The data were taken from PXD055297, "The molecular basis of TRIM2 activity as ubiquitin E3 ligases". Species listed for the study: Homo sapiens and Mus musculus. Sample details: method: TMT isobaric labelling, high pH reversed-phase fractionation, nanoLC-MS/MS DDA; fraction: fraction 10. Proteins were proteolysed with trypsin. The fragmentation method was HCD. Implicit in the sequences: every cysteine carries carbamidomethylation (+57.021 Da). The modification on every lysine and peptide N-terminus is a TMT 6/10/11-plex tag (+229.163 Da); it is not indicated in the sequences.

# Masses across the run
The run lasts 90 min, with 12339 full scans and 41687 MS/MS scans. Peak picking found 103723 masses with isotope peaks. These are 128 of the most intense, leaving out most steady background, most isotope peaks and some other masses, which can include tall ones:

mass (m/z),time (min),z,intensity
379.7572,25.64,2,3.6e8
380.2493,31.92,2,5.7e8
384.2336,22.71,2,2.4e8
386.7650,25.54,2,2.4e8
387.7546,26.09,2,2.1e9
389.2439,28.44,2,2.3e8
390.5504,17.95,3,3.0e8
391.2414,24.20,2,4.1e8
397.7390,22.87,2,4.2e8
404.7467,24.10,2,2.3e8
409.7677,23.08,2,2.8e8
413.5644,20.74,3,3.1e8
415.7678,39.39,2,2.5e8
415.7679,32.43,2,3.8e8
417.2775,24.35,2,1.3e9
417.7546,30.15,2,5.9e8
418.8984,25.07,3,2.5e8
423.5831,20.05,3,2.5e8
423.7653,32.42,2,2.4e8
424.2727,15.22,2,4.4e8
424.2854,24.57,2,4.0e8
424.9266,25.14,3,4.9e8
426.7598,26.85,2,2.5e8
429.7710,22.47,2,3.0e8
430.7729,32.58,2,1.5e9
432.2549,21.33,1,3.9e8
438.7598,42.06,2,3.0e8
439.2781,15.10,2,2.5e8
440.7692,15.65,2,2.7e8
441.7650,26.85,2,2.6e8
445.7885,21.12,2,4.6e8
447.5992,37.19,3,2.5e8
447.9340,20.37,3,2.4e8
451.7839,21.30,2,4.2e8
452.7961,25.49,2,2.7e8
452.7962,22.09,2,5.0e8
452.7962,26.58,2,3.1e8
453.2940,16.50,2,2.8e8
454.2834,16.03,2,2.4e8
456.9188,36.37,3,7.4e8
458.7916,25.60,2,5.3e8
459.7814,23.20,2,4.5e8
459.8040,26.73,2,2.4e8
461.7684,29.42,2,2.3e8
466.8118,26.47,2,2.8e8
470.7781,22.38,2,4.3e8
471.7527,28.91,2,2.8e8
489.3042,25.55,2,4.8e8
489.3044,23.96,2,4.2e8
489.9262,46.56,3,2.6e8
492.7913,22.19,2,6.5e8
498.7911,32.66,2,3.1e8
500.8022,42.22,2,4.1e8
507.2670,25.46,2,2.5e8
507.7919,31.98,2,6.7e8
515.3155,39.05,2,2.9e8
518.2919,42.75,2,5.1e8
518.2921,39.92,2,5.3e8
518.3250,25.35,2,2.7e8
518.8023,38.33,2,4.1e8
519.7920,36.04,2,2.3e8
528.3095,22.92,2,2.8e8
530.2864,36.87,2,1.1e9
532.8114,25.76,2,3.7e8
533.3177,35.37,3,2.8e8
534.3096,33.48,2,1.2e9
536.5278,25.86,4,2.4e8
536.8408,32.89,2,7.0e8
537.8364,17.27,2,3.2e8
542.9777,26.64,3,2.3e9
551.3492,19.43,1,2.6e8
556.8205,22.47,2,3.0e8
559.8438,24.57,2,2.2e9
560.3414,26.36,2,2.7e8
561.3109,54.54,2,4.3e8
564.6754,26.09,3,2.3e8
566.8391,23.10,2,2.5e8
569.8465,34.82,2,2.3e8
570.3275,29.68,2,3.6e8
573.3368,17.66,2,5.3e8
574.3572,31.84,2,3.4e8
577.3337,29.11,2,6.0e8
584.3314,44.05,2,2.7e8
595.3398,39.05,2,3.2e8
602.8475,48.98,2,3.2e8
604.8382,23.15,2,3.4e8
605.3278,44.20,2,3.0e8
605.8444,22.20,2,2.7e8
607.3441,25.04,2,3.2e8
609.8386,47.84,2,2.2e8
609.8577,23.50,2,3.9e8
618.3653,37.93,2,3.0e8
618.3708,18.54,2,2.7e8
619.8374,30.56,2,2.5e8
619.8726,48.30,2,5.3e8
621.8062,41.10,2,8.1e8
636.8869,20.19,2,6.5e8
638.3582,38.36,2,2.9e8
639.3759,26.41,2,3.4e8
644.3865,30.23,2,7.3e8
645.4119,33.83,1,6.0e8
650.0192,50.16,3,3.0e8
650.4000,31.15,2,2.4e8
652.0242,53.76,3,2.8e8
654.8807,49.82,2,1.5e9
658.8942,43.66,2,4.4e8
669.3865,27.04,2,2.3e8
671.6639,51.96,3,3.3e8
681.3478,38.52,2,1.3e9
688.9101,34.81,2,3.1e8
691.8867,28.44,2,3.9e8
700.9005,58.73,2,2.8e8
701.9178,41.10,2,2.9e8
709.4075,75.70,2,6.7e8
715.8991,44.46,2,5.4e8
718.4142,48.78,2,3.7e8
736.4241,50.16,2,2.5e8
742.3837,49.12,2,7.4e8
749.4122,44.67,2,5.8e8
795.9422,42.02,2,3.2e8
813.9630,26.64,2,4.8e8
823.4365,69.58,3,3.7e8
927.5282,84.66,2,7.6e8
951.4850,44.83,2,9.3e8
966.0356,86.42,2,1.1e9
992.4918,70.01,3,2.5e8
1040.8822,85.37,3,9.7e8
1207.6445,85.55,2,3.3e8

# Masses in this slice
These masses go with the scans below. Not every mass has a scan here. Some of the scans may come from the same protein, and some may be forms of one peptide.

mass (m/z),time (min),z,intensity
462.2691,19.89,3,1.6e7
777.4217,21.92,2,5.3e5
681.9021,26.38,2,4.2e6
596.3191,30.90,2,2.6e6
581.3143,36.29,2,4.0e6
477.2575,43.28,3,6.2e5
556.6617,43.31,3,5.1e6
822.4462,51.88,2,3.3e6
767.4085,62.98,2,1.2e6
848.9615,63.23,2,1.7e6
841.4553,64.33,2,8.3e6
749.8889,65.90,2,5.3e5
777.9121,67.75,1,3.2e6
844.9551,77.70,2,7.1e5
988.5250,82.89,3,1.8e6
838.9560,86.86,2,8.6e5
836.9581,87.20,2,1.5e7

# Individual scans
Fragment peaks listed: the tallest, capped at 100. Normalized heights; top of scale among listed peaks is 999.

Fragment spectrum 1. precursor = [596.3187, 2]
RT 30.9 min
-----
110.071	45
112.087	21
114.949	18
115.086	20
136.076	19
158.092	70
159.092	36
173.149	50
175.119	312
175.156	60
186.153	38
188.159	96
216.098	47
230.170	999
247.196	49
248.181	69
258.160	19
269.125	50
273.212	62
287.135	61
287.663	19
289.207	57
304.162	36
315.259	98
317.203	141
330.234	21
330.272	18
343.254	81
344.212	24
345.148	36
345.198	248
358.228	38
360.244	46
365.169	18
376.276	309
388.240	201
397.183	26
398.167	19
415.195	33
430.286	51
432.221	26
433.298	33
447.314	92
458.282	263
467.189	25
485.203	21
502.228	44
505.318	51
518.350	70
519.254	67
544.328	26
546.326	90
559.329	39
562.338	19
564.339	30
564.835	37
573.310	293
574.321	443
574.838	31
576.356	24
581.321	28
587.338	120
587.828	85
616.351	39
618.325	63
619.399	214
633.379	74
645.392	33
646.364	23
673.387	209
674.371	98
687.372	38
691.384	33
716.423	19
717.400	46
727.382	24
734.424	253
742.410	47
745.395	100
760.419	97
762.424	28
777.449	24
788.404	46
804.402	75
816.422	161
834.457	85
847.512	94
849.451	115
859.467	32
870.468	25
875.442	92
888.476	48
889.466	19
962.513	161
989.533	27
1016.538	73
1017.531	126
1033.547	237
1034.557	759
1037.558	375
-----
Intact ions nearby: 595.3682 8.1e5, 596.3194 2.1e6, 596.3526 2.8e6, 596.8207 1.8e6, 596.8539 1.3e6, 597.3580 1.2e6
Annotated peaks: {"175.12": "y1", "304.16": "y2", "432.22": "y3", "519.25": "y4", "618.33": "y5", "804.40": "y6", "875.44": "y7", "317.20": "b1", "388.24": "b2", "574.32": "b3", "673.39": "b4", "760.42": "b5", "888.48": "b6", "1017.53": "b7", "158.09": "y1-NH3", "287.14": "y2-NH3", "415.20": "y3-NH3", "502.23": "y4-NH3", "742.41": "b5-H2O", "870.47": "b6-H2O", "289.21": "a1", "360.24": "a2", "546.33": "a3", "645.39": "a4", "989.53": "a7", "112.09": "immonium R-NH3", "159.09": "immonium W", "230.17": "intact tag"}
Proposed peptide: SAWVSQER [0.99]
Source protein: Junction-mediating and -regulatory protein (Jmy, Q9QXM1)

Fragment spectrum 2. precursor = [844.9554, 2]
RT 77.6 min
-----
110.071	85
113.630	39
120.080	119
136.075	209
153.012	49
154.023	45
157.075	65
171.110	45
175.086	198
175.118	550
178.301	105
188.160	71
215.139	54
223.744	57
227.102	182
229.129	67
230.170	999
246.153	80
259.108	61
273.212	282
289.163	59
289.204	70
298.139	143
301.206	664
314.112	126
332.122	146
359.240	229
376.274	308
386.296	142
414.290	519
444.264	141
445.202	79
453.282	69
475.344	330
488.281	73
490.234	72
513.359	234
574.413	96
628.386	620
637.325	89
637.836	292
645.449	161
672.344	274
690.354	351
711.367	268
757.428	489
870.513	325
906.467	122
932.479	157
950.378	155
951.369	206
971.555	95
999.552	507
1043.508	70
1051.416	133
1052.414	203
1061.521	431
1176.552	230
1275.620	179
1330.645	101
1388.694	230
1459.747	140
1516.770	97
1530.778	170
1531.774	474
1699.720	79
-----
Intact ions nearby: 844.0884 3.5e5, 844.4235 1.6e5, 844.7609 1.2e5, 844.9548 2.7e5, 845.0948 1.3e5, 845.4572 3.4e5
Annotated peaks: {"175.12": "y1", "246.15": "y2", "359.24": "y3", "488.28": "y4", "690.35": "y5", "932.48": "y7", "1061.52": "y8", "1176.55": "y9", "1275.62": "y10", "1388.69": "y11", "301.21": "b1", "414.29": "b2", "513.36": "b3", "628.39": "b4", "757.43": "b5", "870.51": "b6", "999.55": "b7", "229.13": "y2-NH3", "672.34": "y5-H2O", "1043.51": "y8-H2O", "273.21": "a1", "386.30": "a2", "971.56": "a7", "314.11": "int(EW[Oxidation]-H2O)", "332.12": "int(EW[Oxidation])", "230.17": "intact tag"}
Proposed peptide: ALVDELEW[Oxidation]EIAR [0.90]
Source protein: Protein canopy homolog 2 (Cnpy2, Q9QXT0)

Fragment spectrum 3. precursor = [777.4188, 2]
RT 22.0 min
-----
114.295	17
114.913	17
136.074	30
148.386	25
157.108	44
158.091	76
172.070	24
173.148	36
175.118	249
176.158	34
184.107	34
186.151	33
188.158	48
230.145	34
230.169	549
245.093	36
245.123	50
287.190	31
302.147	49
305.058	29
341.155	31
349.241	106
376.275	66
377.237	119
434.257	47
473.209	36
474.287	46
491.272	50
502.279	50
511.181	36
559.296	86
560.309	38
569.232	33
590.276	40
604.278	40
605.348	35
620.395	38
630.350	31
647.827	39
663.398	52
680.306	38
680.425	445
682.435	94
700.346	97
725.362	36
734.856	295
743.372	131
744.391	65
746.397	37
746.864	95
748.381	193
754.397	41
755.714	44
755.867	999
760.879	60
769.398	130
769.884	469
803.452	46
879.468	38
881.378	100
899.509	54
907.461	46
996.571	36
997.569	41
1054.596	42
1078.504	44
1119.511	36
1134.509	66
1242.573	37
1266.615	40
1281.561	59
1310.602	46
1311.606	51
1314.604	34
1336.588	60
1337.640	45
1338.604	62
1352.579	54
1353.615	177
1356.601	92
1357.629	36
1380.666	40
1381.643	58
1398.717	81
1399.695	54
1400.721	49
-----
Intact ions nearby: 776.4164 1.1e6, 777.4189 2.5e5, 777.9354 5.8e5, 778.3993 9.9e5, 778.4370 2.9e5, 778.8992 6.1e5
Annotated peaks: no assignments
Proposed peptide: none found

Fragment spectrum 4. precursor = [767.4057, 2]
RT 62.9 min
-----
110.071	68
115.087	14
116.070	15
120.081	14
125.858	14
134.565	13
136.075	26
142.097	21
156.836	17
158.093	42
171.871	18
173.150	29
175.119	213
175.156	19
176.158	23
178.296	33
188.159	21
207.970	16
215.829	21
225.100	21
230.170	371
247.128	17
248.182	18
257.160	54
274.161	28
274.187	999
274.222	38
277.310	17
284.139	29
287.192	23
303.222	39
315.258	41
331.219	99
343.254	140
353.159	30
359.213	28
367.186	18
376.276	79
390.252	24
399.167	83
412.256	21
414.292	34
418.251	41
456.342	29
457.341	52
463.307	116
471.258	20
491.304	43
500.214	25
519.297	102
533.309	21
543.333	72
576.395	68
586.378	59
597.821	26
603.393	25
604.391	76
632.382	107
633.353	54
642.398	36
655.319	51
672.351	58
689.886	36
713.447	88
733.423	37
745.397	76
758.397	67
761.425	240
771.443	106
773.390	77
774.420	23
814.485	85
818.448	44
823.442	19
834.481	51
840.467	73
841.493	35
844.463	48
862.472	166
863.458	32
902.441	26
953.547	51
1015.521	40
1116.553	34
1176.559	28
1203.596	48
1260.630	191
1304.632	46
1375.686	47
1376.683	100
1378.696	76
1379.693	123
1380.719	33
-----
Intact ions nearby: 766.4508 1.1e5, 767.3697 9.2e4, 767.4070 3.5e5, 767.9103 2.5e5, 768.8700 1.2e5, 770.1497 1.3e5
Annotated peaks: {"175.12": "y1", "274.19": "y2", "672.35": "y5", "773.39": "y6", "902.44": "y7", "1015.52": "y8", "1203.60": "y10", "331.22": "b1", "418.25": "b2", "519.30": "b3", "632.38": "b4", "761.43": "b5", "862.47": "b6", "1260.63": "b9", "158.09": "y1-NH3", "257.16": "y2-NH3", "655.32": "y5-NH3", "844.46": "b6-H2O", "303.22": "a1", "390.25": "a2", "491.30": "a3", "834.48": "a6", "758.40": "precursor-H2O++", "284.14": "int(PW)", "399.17": "int(PWD)", "500.21": "int(TPWD)", "230.17": "intact tag"}
Proposed peptide: TSTLETPWDVR [0.99]
Source protein: Serum response factor-binding protein 1 (Srfbp1, Q9CZ91)

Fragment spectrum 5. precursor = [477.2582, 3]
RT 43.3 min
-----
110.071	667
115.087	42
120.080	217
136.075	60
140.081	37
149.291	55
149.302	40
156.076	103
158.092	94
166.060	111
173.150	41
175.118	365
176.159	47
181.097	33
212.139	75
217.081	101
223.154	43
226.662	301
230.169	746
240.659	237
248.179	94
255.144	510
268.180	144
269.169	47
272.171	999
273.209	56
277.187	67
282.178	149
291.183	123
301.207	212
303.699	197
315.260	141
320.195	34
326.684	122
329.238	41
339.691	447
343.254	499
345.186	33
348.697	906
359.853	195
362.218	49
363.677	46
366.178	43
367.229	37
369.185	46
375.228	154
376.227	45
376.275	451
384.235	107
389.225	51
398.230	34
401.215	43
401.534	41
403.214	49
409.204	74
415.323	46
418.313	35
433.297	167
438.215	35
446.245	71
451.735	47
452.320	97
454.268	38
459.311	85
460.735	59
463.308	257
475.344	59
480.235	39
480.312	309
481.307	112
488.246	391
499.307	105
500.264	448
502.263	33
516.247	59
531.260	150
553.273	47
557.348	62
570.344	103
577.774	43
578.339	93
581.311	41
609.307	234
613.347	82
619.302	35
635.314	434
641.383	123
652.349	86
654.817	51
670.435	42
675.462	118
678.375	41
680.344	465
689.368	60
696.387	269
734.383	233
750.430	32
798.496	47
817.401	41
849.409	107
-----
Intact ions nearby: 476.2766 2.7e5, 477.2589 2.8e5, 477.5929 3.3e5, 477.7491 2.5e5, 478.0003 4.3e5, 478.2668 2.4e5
Annotated peaks: {"175.12": "y1", "272.17": "y2", "401.22": "y3", "488.25": "y4", "635.31": "y5", "734.38": "y6", "849.41": "y7", "343.25": "b1", "480.31": "b2", "240.66": "b2++", "291.18": "b3++", "696.39": "b4", "348.70": "b4++", "398.23": "b5++", "158.09": "y1-NH3", "255.14": "y2-NH3", "282.18": "b3-H2O++", "678.38": "b4-H2O", "339.69": "b4-H2O++", "389.23": "b5-H2O++", "315.26": "a1", "452.32": "a2", "217.08": "int(TD)", "110.07": "immonium H", "120.08": "immonium F", "230.17": "intact tag"}
Proposed peptide: IHTDVFSEPR [0.99]
Source protein: Serine/threonine-protein kinase N2 (Pkn2, Q8BWW9)

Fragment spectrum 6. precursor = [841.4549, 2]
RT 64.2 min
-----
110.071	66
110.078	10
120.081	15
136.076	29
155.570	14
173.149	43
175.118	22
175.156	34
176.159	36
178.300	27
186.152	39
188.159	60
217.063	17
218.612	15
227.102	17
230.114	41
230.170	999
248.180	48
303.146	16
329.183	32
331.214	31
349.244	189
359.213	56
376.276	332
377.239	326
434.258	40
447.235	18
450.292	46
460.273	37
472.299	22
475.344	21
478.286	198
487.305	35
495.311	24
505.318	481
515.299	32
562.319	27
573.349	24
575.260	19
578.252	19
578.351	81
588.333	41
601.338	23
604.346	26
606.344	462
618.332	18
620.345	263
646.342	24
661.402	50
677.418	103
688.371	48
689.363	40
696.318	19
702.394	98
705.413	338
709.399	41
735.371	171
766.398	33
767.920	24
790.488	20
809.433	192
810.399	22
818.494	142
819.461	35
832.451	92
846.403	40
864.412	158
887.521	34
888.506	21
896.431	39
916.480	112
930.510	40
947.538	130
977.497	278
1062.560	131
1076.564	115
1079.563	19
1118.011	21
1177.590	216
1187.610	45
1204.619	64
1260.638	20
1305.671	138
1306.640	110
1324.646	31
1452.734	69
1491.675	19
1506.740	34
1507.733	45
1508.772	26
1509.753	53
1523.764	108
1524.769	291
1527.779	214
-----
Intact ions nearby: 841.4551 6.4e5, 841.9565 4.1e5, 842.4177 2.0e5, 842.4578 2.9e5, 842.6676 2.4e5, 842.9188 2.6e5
Annotated peaks: {"376.28": "y1", "505.32": "y2", "620.35": "y3", "735.37": "y4", "864.41": "y5", "977.50": "y6", "1076.56": "y7", "1204.62": "y8", "1305.67": "y9", "377.24": "b1", "478.29": "b2", "606.34": "b3", "705.41": "b4", "818.49": "b5", "947.54": "b6", "1062.56": "b7", "1177.59": "b8", "1306.64": "b9", "487.31": "y2-H2O", "846.40": "y5-H2O", "460.27": "b2-H2O", "588.33": "b3-H2O", "930.51": "b6-NH3", "349.24": "a1", "450.29": "a2", "578.35": "a3", "677.42": "a4", "832.45": "precursor-H2O++", "230.11": "int(TQ)", "329.18": "int(TQV)", "120.08": "immonium F", "230.17": "intact tag"}
Proposed peptide: FTQVLEDDEK [0.99]
Source protein: Sister chromatid cohesion protein PDS5 homolog B (Pds5b, Q4VA53)

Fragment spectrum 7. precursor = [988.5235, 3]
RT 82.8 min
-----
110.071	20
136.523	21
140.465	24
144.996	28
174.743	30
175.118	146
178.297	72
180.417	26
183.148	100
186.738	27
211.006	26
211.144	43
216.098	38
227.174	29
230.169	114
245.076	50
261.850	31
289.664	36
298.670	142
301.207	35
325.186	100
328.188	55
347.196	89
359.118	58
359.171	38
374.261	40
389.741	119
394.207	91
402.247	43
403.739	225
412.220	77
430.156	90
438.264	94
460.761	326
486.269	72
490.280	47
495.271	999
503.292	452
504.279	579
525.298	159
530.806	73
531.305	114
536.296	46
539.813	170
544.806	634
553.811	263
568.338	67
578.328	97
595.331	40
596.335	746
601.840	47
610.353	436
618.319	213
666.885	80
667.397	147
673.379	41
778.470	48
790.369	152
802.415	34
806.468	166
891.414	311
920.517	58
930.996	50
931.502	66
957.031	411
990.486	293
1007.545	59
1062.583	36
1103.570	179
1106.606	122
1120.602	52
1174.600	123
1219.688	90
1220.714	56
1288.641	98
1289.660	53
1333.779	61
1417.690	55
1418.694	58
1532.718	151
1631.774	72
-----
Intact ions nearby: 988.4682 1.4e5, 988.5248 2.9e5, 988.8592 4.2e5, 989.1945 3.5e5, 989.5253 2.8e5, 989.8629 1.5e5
Annotated peaks: {"175.12": "y1", "402.25": "y4", "503.29": "y5", "618.32": "y6", "790.37": "y8", "891.41": "y9", "990.49": "y10", "1103.57": "y11", "1174.60": "y12", "1288.64": "y13", "1417.69": "y14", "1532.72": "y15", "1631.77": "y16", "301.21": "b1", "438.26": "b2", "525.30": "b3", "596.34": "b4", "298.67": "b4++", "347.20": "b5++", "806.47": "b6", "403.74": "b6++", "920.52": "b7", "460.76": "b7++", "1007.55": "b8", "504.28": "b8++", "1106.61": "b9", "553.81": "b9++", "1219.69": "b10", "610.35": "b10++", "666.89": "b11++", "931.00": "b16++", "486.27": "y5-NH3", "578.33": "b4-H2O", "289.66": "b4-H2O++", "495.27": "b8-H2O++", "544.81": "b9-H2O++", "601.84": "b10-NH3++", "568.34": "a4", "778.47": "a6", "183.15": "int(PI-CO)", "211.14": "int(PI)", "216.10": "int(TGG)", "227.17": "int(LL)", "245.08": "int(DE)", "325.19": "int(PIN)", "328.19": "int(LVD)", "359.12": "int(DEN)", "412.22": "int(PINS)", "430.16": "int(DENA)", "110.07": "immonium H", "230.17": "intact tag", "931.50": "b16++ iso1", "1418.69": "y14 iso1"}
Proposed peptide: AHSAPINSVLLVDENALVTGDDTGGIR [0.99]
Source protein: WD repeat-containing protein 55 (Wdr55, Q9CX97)

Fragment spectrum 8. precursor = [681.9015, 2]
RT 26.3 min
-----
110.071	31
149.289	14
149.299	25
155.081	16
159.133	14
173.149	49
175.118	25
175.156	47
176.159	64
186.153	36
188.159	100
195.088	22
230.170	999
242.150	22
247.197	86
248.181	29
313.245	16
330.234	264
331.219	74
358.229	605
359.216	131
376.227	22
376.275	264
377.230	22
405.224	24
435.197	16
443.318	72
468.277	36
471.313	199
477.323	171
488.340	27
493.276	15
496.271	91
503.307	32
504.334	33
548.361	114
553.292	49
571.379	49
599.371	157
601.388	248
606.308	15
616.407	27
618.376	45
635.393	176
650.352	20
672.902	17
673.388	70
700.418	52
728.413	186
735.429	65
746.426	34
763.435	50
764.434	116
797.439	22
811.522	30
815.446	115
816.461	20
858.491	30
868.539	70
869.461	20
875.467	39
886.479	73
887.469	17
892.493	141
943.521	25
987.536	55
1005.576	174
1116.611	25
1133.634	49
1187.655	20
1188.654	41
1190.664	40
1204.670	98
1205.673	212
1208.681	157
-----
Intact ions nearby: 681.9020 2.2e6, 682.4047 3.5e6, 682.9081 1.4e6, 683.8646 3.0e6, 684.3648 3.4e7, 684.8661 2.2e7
Annotated peaks: {"376.28": "y1", "477.32": "y2", "548.36": "y3", "635.39": "y4", "764.43": "y5", "892.49": "y6", "1005.58": "y7", "358.23": "b1", "471.31": "b2", "599.37": "b3", "728.41": "b4", "815.45": "b5", "886.48": "b6", "987.54": "b7", "746.43": "y5-H2O", "875.47": "y6-NH3", "797.44": "b5-H2O", "869.46": "b6-NH3", "330.23": "a1", "443.32": "a2", "571.38": "a3", "700.42": "a4", "858.49": "a6", "672.90": "precursor-H2O++", "673.39": "precursor-NH3++", "242.15": "int(LQ)", "230.17": "intact tag"}
Proposed peptide: QLQESATK [0.99]
Source protein: HAUS augmin-like complex subunit 7 (Haus7, Q8BKT8)

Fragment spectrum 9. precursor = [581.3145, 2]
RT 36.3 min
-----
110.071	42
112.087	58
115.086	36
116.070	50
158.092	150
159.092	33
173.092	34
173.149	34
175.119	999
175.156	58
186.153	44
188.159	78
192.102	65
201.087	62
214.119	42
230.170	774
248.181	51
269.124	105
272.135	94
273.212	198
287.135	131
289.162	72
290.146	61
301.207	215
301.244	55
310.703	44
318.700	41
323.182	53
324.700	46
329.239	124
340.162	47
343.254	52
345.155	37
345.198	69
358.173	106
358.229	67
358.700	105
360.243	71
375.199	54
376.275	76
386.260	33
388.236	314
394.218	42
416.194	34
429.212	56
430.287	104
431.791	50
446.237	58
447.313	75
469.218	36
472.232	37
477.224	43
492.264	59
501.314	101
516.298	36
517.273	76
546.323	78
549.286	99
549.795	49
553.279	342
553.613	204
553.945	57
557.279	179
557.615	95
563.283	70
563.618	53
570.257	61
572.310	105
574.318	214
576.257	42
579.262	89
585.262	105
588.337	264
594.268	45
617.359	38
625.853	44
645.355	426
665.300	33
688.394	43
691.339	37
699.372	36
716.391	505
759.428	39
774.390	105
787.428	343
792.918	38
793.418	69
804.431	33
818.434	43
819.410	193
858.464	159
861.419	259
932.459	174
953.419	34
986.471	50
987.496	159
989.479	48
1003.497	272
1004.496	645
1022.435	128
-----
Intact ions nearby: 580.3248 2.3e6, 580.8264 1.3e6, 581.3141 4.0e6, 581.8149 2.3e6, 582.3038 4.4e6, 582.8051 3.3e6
Annotated peaks: {"175.12": "y1", "375.20": "y3", "446.24": "y4", "517.27": "y5", "774.39": "y7", "861.42": "y8", "301.21": "b1", "388.24": "b2", "574.32": "b3", "645.36": "b4", "716.39": "b5", "787.43": "b6", "858.46": "b7", "158.09": "y1-NH3", "287.14": "y2-NH3", "358.17": "y3-NH3", "429.21": "y4-NH3", "273.21": "a1", "360.24": "a2", "546.32": "a3", "617.36": "a4", "688.39": "a5", "759.43": "a6", "572.31": "precursor-H2O++", "173.09": "int(AE-CO)", "201.09": "int(AE)", "214.12": "int(AAA)", "345.16": "int(SWA)", "416.19": "int(SWAA)", "112.09": "immonium R-NH3", "159.09": "immonium W", "230.17": "intact tag"}
Proposed peptide: ASWAAAAER [0.99]
Source protein: Junction-mediating and -regulatory protein (Jmy, Q9QXM1)

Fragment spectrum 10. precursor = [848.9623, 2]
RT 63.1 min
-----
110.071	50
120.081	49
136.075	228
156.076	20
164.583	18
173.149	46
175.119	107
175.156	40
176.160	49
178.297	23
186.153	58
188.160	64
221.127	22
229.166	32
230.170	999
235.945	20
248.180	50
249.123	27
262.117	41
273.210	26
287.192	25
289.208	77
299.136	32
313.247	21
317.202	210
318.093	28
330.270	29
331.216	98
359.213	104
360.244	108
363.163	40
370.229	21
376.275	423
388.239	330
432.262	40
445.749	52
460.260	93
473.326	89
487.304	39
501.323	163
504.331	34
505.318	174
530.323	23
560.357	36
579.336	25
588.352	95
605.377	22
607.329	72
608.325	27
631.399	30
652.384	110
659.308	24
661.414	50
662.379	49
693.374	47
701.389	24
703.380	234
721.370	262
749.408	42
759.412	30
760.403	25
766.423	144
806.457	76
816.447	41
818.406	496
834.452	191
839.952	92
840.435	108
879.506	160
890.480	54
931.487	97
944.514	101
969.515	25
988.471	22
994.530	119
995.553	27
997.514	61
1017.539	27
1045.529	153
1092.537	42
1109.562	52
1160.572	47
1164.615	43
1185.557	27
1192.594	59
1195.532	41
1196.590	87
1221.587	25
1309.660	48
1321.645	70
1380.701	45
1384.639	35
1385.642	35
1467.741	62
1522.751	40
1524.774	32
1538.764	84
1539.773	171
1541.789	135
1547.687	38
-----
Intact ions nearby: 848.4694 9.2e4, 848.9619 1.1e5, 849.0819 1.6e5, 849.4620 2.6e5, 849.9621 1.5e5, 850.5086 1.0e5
Annotated peaks: {"376.28": "y1", "505.32": "y2", "652.38": "y3", "766.42": "y4", "879.51": "y5", "994.53": "y6", "1109.56": "y7", "1196.59": "y8", "1309.66": "y9", "1380.70": "y10", "317.20": "b1", "388.24": "b2", "501.32": "b3", "588.35": "b4", "703.38": "b5", "818.41": "b6", "931.49": "b7", "1045.53": "b8", "1192.59": "b9", "1321.65": "b10", "487.30": "y2-H2O", "749.41": "y4-NH3", "1092.54": "y7-NH3", "370.23": "b2-H2O", "289.21": "a1", "360.24": "a2", "473.33": "a3", "560.36": "a4", "1017.54": "a8", "839.95": "precursor-H2O++", "840.44": "precursor-NH3++", "262.12": "int(NF)", "318.09": "int(SDD)", "120.08": "immonium F", "230.17": "intact tag"}
Proposed peptide: SALSDDINFEK [0.99]
Source protein: Serum response factor-binding protein 1 (Srfbp1, Q9CZ91)
Further peaks fit a co-eluting peptide: ETFNLYYYESDNDKER (3+, m/z 848.75): y1 175.12, b2 460.26, b3 607.33, y3 661.41, b4 721.37, b5 834.45, y5 890.48, b6 997.51, b7 1160.57, y8 1221.59, y9 1384.64

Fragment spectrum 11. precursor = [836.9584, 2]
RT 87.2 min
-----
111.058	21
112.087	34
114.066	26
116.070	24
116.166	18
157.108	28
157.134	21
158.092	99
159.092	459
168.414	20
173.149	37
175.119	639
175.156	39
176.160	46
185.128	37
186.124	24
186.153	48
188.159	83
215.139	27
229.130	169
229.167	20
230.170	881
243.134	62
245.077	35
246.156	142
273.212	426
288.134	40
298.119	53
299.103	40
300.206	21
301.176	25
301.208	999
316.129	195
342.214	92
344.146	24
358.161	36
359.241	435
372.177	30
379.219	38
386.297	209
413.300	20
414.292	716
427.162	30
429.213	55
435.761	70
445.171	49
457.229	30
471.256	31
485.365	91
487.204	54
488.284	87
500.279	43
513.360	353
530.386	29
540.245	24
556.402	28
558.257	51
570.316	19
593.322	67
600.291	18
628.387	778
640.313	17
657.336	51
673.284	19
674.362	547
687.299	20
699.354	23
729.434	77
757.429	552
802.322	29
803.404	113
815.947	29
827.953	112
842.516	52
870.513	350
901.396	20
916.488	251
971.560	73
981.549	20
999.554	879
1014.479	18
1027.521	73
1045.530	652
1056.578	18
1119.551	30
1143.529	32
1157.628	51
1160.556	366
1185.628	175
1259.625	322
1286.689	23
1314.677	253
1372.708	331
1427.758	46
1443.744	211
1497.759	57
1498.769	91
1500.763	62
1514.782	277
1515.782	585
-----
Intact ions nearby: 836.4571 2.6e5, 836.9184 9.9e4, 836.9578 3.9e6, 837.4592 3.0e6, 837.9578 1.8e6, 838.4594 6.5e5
Compared with scan 2, this peptide measures about 15.99 Da lighter. Recurring here: that scan's b4, b5, b6, b7, y1, y2, y3 and y4. Moved by the same mass: scan 2's y5 to 674.36, y7 to 916.49, y8 to 1045.53, y9 to 1160.56, y10 to 1259.63.
Annotated peaks: {"175.12": "y1", "246.16": "y2", "359.24": "y3", "488.28": "y4", "674.36": "y5", "803.40": "y6", "916.49": "y7", "1045.53": "y8", "1160.56": "y9", "1259.63": "y10", "1372.71": "y11", "301.21": "b1", "414.29": "b2", "513.36": "b3", "628.39": "b4", "757.43": "b5", "870.51": "b6", "999.55": "b7", "1185.63": "b8", "1314.68": "b9", "1427.76": "b10", "157.11": "y1-H2O", "158.09": "y1-NH3", "229.13": "y2-NH3", "342.21": "y3-NH3", "471.26": "y4-NH3", "657.34": "y5-NH3", "1027.52": "y8-H2O", "1143.53": "y9-NH3", "981.55": "b7-H2O", "273.21": "a1", "386.30": "a2", "485.37": "a3", "729.43": "a5", "842.52": "a6", "971.56": "a7", "1286.69": "a9", "827.95": "precursor-H2O++", "157.13": "int(IA-CO)", "185.13": "int(IA)", "215.14": "int(EL-CO)", "243.13": "int(EL)", "245.08": "int(DE)", "288.13": "int(EW-CO)", "298.12": "int(EW-H2O)", "316.13": "int(EW)", "344.15": "int(VDE)", "358.16": "int(DEL)", "372.18": "int(ELE)", "427.16": "int(EWE-H2O)", "429.21": "int(LEW)", "445.17": "int(EWE)", "457.23": "int(LVDE)", "487.20": "int(DELE)", "558.26": "int(ELEW)", "112.09": "immonium R-NH3", "159.09": "immonium W", "230.17": "intact tag"}
Proposed peptide: ALVDELEWEIAR [0.99]
Source protein: Protein canopy homolog 2 (Cnpy2, Q9QXT0)

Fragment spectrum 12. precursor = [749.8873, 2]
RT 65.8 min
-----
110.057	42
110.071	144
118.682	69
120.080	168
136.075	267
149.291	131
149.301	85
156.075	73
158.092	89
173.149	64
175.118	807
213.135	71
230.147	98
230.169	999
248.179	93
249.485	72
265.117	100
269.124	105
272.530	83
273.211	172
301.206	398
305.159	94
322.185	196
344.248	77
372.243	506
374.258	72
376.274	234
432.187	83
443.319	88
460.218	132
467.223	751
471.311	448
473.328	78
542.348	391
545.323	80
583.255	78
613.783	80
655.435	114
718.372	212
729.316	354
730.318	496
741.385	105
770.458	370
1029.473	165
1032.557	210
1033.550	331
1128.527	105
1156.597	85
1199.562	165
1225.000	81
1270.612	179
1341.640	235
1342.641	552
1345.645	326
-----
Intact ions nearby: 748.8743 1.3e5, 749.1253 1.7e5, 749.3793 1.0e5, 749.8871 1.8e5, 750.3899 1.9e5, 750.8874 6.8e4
Annotated peaks: {"175.12": "y1", "467.22": "y3", "729.32": "y5", "301.21": "b1", "372.24": "b2", "471.31": "b3", "542.35": "b4", "655.44": "b5", "770.46": "b6", "1032.56": "b8", "158.09": "y1-NH3", "273.21": "a1", "344.25": "a2", "443.32": "a3", "120.08": "immonium F", "136.08": "immonium Y", "230.17": "intact tag"}
Proposed peptide: AAVALDFDYER [0.99]
Source protein: Sortilin-related receptor (Sorl1, O88307)

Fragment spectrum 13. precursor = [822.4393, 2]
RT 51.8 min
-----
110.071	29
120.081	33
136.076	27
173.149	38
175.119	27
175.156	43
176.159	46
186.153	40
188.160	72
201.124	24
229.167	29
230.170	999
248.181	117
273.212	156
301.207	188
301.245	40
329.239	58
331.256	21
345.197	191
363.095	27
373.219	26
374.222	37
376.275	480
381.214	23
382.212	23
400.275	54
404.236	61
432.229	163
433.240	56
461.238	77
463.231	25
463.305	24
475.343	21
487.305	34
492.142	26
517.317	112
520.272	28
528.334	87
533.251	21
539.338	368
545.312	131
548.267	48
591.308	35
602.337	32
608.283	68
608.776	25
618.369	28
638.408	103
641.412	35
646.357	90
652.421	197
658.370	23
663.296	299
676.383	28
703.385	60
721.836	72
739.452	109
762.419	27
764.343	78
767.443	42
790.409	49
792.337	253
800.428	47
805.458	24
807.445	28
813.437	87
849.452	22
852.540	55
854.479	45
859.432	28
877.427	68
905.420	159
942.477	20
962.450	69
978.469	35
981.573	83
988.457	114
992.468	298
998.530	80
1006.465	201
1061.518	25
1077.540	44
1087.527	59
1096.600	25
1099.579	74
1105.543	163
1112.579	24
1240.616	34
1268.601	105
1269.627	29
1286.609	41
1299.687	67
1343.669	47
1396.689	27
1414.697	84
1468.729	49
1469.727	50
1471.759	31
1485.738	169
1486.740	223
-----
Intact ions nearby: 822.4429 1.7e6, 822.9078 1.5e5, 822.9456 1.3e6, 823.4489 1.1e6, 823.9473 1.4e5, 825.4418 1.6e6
Annotated peaks: {"376.28": "y1", "539.34": "y2", "638.41": "y3", "739.45": "y4", "852.54": "y5", "981.57": "y6", "1096.60": "y7", "1343.67": "y9", "301.21": "b1", "461.24": "b2", "548.27": "b3", "663.30": "b4", "792.34": "b5", "905.42": "b6", "1006.47": "b7", "1105.54": "b8", "1268.60": "b9", "988.46": "b7-H2O", "1087.53": "b8-H2O", "273.21": "a1", "433.24": "a2", "520.27": "a3", "764.34": "a5", "877.43": "a6", "978.47": "a7", "1077.54": "a8", "813.44": "precursor-H2O++", "363.10": "int(CSD)", "492.14": "int(CSDE)", "136.08": "immonium Y", "230.17": "intact tag"}
Proposed peptide: ACSDELTVYK [0.99]
Source protein: Sortilin-related receptor (Sorl1, O88307)

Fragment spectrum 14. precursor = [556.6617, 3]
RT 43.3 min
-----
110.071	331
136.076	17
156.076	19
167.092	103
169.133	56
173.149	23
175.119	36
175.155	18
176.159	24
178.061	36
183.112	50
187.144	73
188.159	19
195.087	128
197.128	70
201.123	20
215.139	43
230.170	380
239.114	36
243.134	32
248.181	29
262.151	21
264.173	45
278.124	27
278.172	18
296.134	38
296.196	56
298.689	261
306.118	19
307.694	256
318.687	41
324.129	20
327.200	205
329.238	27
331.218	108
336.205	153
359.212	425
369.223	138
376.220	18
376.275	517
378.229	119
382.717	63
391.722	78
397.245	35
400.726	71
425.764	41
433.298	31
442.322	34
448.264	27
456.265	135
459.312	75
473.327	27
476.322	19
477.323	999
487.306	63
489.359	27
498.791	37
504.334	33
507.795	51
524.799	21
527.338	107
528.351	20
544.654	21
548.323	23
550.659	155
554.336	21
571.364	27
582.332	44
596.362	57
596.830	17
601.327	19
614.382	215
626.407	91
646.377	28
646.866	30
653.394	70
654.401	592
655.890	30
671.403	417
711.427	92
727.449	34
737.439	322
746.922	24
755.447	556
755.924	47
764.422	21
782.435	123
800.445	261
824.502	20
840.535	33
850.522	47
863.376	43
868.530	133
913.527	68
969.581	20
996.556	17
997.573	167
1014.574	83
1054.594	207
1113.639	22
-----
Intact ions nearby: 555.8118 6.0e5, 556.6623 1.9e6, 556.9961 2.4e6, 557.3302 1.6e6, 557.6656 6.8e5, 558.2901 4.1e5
Annotated peaks: {"376.28": "y1", "477.32": "y2", "614.38": "y3", "307.69": "y3++", "671.40": "y4", "336.21": "y4++", "800.45": "y5", "400.73": "y5++", "913.53": "y6", "1014.57": "y7", "507.80": "y7++", "1113.64": "y8", "359.21": "b1", "456.27": "b2", "654.40": "b4", "755.45": "b5", "868.53": "b6", "997.57": "b7", "1054.59": "b8", "459.31": "y2-H2O", "298.69": "y3-H2O++", "653.39": "y4-H2O", "327.20": "y4-H2O++", "782.44": "y5-H2O", "391.72": "y5-H2O++", "448.26": "y6-H2O++", "996.56": "y7-H2O", "498.79": "y7-H2O++", "548.32": "y8-H2O++", "646.38": "y10-H2O++", "737.44": "b5-H2O", "850.52": "b6-H2O", "331.22": "a1", "527.34": "a3", "626.41": "a4", "727.45": "a5", "840.54": "a6", "969.58": "a7", "550.66": "precursor-H2O+++", "167.09": "int(GH-CO)", "169.13": "int(PV-CO)", "183.11": "int(VT-H2O)", "187.14": "int(TL-CO)", "195.09": "int(GH)", "197.13": "int(PV)", "201.12": "int(VT)", "215.14": "int(TL)", "239.11": "int(HT)", "243.13": "int(LE)", "278.12": "int(GHT-H2O)", "296.13": "int(GHT)", "296.20": "int(PVV)", "306.12": "int(EGH-H2O)", "324.13": "int(EGH)", "397.25": "int(PVVT)", "110.07": "immonium H", "230.17": "intact tag"}
Proposed peptide: EPVVTLEGHTK [0.99]
Source protein: Coronin-1A (CORO1A, P31146, Homo sapiens)

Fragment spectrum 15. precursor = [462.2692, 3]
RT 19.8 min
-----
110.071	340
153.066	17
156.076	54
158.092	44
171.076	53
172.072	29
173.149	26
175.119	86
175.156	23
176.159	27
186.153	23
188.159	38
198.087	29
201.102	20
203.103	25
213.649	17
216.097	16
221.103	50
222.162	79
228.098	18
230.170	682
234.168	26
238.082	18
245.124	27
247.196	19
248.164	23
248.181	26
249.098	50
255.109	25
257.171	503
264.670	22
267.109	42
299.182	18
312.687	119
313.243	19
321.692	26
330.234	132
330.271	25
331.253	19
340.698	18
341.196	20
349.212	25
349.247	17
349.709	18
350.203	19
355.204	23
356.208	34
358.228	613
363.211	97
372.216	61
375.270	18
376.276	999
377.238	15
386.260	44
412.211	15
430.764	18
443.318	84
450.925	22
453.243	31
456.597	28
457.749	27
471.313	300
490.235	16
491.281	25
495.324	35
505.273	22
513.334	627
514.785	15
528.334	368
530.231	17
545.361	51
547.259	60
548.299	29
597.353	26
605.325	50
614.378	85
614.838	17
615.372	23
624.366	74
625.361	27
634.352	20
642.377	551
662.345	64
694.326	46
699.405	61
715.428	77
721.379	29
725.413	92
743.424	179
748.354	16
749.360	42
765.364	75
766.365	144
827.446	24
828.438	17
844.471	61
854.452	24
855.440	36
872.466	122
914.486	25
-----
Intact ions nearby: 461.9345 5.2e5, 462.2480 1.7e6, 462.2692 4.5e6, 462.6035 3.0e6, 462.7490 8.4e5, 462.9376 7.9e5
Annotated peaks: {"376.28": "y1", "513.33": "y2", "257.17": "y2++", "321.69": "y3++", "372.22": "y4++", "914.49": "y6", "457.75": "y6++", "358.23": "b1", "471.31": "b2", "528.33": "b3", "642.38": "b4", "743.42": "b5", "872.47": "b6", "495.32": "y2-H2O", "312.69": "y3-H2O++", "363.21": "y4-H2O++", "624.37": "b4-H2O", "725.41": "b5-H2O", "854.45": "b6-H2O", "855.44": "b6-NH3", "330.23": "a1", "443.32": "a2", "614.38": "a4", "715.43": "a5", "844.47": "a6", "456.60": "precursor-NH3+++", "172.07": "int(GN)", "198.09": "int(NT-H2O)", "216.10": "int(NT)", "249.10": "int(EH-H2O)", "267.11": "int(EH)", "110.07": "immonium H", "230.17": "intact tag"}
Proposed peptide: QIGNTEHK [0.99]
Source protein: Sister chromatid cohesion protein PDS5 homolog B (Pds5b, Q4VA53)
Further peaks fit a co-eluting peptide: FGGGGGSR (2+, m/z 462.25): y1 175.12, y6 490.24, b3 491.28, y7 547.26, b4 548.30, b5 605.33, b6 662.35

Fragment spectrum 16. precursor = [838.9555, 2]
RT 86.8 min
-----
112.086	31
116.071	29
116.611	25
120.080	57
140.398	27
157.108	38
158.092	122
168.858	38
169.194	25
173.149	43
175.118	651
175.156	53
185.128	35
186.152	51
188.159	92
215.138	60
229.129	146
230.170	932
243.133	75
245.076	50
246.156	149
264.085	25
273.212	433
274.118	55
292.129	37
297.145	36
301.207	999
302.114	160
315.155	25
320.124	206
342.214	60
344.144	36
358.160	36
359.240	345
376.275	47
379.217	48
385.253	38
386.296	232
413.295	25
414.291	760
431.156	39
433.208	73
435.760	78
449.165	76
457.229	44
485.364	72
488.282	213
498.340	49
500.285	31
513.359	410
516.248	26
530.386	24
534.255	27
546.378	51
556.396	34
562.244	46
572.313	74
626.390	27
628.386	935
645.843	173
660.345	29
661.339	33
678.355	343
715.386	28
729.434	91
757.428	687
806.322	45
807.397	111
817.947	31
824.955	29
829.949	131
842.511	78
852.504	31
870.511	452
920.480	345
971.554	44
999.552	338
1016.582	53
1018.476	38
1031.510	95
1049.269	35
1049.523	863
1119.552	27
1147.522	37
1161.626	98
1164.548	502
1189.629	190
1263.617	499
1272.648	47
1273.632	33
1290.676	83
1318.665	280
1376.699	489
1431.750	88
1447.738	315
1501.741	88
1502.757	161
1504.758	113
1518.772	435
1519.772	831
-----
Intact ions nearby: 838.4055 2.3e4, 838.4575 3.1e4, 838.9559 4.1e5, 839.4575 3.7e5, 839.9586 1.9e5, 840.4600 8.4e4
Relative to scan 11, the neutral mass is about 3.99 Da heavier. The peaks in common include scan 11's b4, b5, b6, b7, y1, y2, y3 and y4. Moved by the same mass: scan 11's b8 to 1189.63, b9 to 1318.67, b10 to 1431.75, y5 to 678.36, y6 to 807.40.
Annotated peaks: {"175.12": "y1", "246.16": "y2", "359.24": "y3", "488.28": "y4", "678.36": "y5", "807.40": "y6", "920.48": "y7", "1049.52": "y8", "1164.55": "y9", "1263.62": "y10", "1376.70": "y11", "301.21": "b1", "414.29": "b2", "513.36": "b3", "628.39": "b4", "757.43": "b5", "870.51": "b6", "999.55": "b7", "1189.63": "b8", "1318.67": "b9", "1431.75": "b10", "157.11": "y1-H2O", "158.09": "y1-NH3", "229.13": "y2-NH3", "342.21": "y3-NH3", "660.35": "y5-H2O", "1031.51": "y8-H2O", "1147.52": "y9-NH3", "852.50": "b6-H2O", "273.21": "a1", "386.30": "a2", "485.36": "a3", "729.43": "a5", "842.51": "a6", "971.55": "a7", "1161.63": "a8", "1290.68": "a9", "829.95": "precursor-H2O++", "185.13": "int(IA)", "215.14": "int(EL-CO)", "243.13": "int(EL)", "245.08": "int(DE)", "292.13": "int(EW[Trp->Kynurenin]-CO)", "302.11": "int(EW[Trp->Kynurenin]-H2O)", "320.12": "int(EW[Trp->Kynurenin])", "344.14": "int(VDE)", "358.16": "int(DEL)", "431.16": "int(EW[Trp->Kynurenin]E-H2O)", "433.21": "int(LEW[Trp->Kynurenin])", "449.17": "int(EW[Trp->Kynurenin]E)", "457.23": "int(LVDE)", "112.09": "immonium R-NH3", "230.17": "intact tag"}
Proposed peptide: ALVDELEW[Trp->Kynurenin]EIAR [0.90]
Source protein: Protein canopy homolog 2 (Cnpy2, Q9QXT0)

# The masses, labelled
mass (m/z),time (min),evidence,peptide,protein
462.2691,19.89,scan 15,QIGNTEHK,Pds5b
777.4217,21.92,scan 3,unlabelled,-
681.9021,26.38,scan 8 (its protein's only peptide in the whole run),QLQESATK,Haus7 (rests on one peptide)
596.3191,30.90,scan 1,SAWVSQER,Jmy
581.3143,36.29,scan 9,ASWAAAAER,Jmy
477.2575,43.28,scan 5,IHTDVFSEPR,Pkn2
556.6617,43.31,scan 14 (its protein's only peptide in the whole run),EPVVTLEGHTK,CORO1A (rests on one peptide)
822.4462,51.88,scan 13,ACSDELTVYK,Sorl1
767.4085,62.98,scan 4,TSTLETPWDVR,Srfbp1
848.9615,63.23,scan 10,SALSDDINFEK,Srfbp1
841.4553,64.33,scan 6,FTQVLEDDEK,Pds5b
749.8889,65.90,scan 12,AAVALDFDYER,Sorl1
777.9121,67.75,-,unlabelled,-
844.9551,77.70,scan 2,ALVDELEW[Oxidation]EIAR,Cnpy2
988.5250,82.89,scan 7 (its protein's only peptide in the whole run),AHSAPINSVLLVDENALVTGDDTGGIR,Wdr55 (rests on one peptide)
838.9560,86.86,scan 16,ALVDELEW[Trp->Kynurenin]EIAR,Cnpy2
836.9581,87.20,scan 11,ALVDELEWEIAR,Cnpy2

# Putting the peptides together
- Scans 1 and 9: 2 peptides of Junction-mediating and -regulatory protein (Jmy, Q9QXM1). These scans cover residues 459-467 and 660-667 of its 983 residues.
- Scans 4 and 10: 2 peptides of Serum response factor-binding protein 1 (Srfbp1, Q9CZ91). These scans cover residues 86-96 and 329-339 of its 441 residues.
- Scans 6 and 15: 2 peptides of Sister chromatid cohesion protein PDS5 homolog B (Pds5b, Q4VA53). These scans cover residues 549-558 and 1331-1338 of its 1446 residues.
- Scans 12 and 13: 2 peptides of Sortilin-related receptor (Sorl1, O88307). These scans cover residues 789-799 and 1548-1557 of its 2215 residues.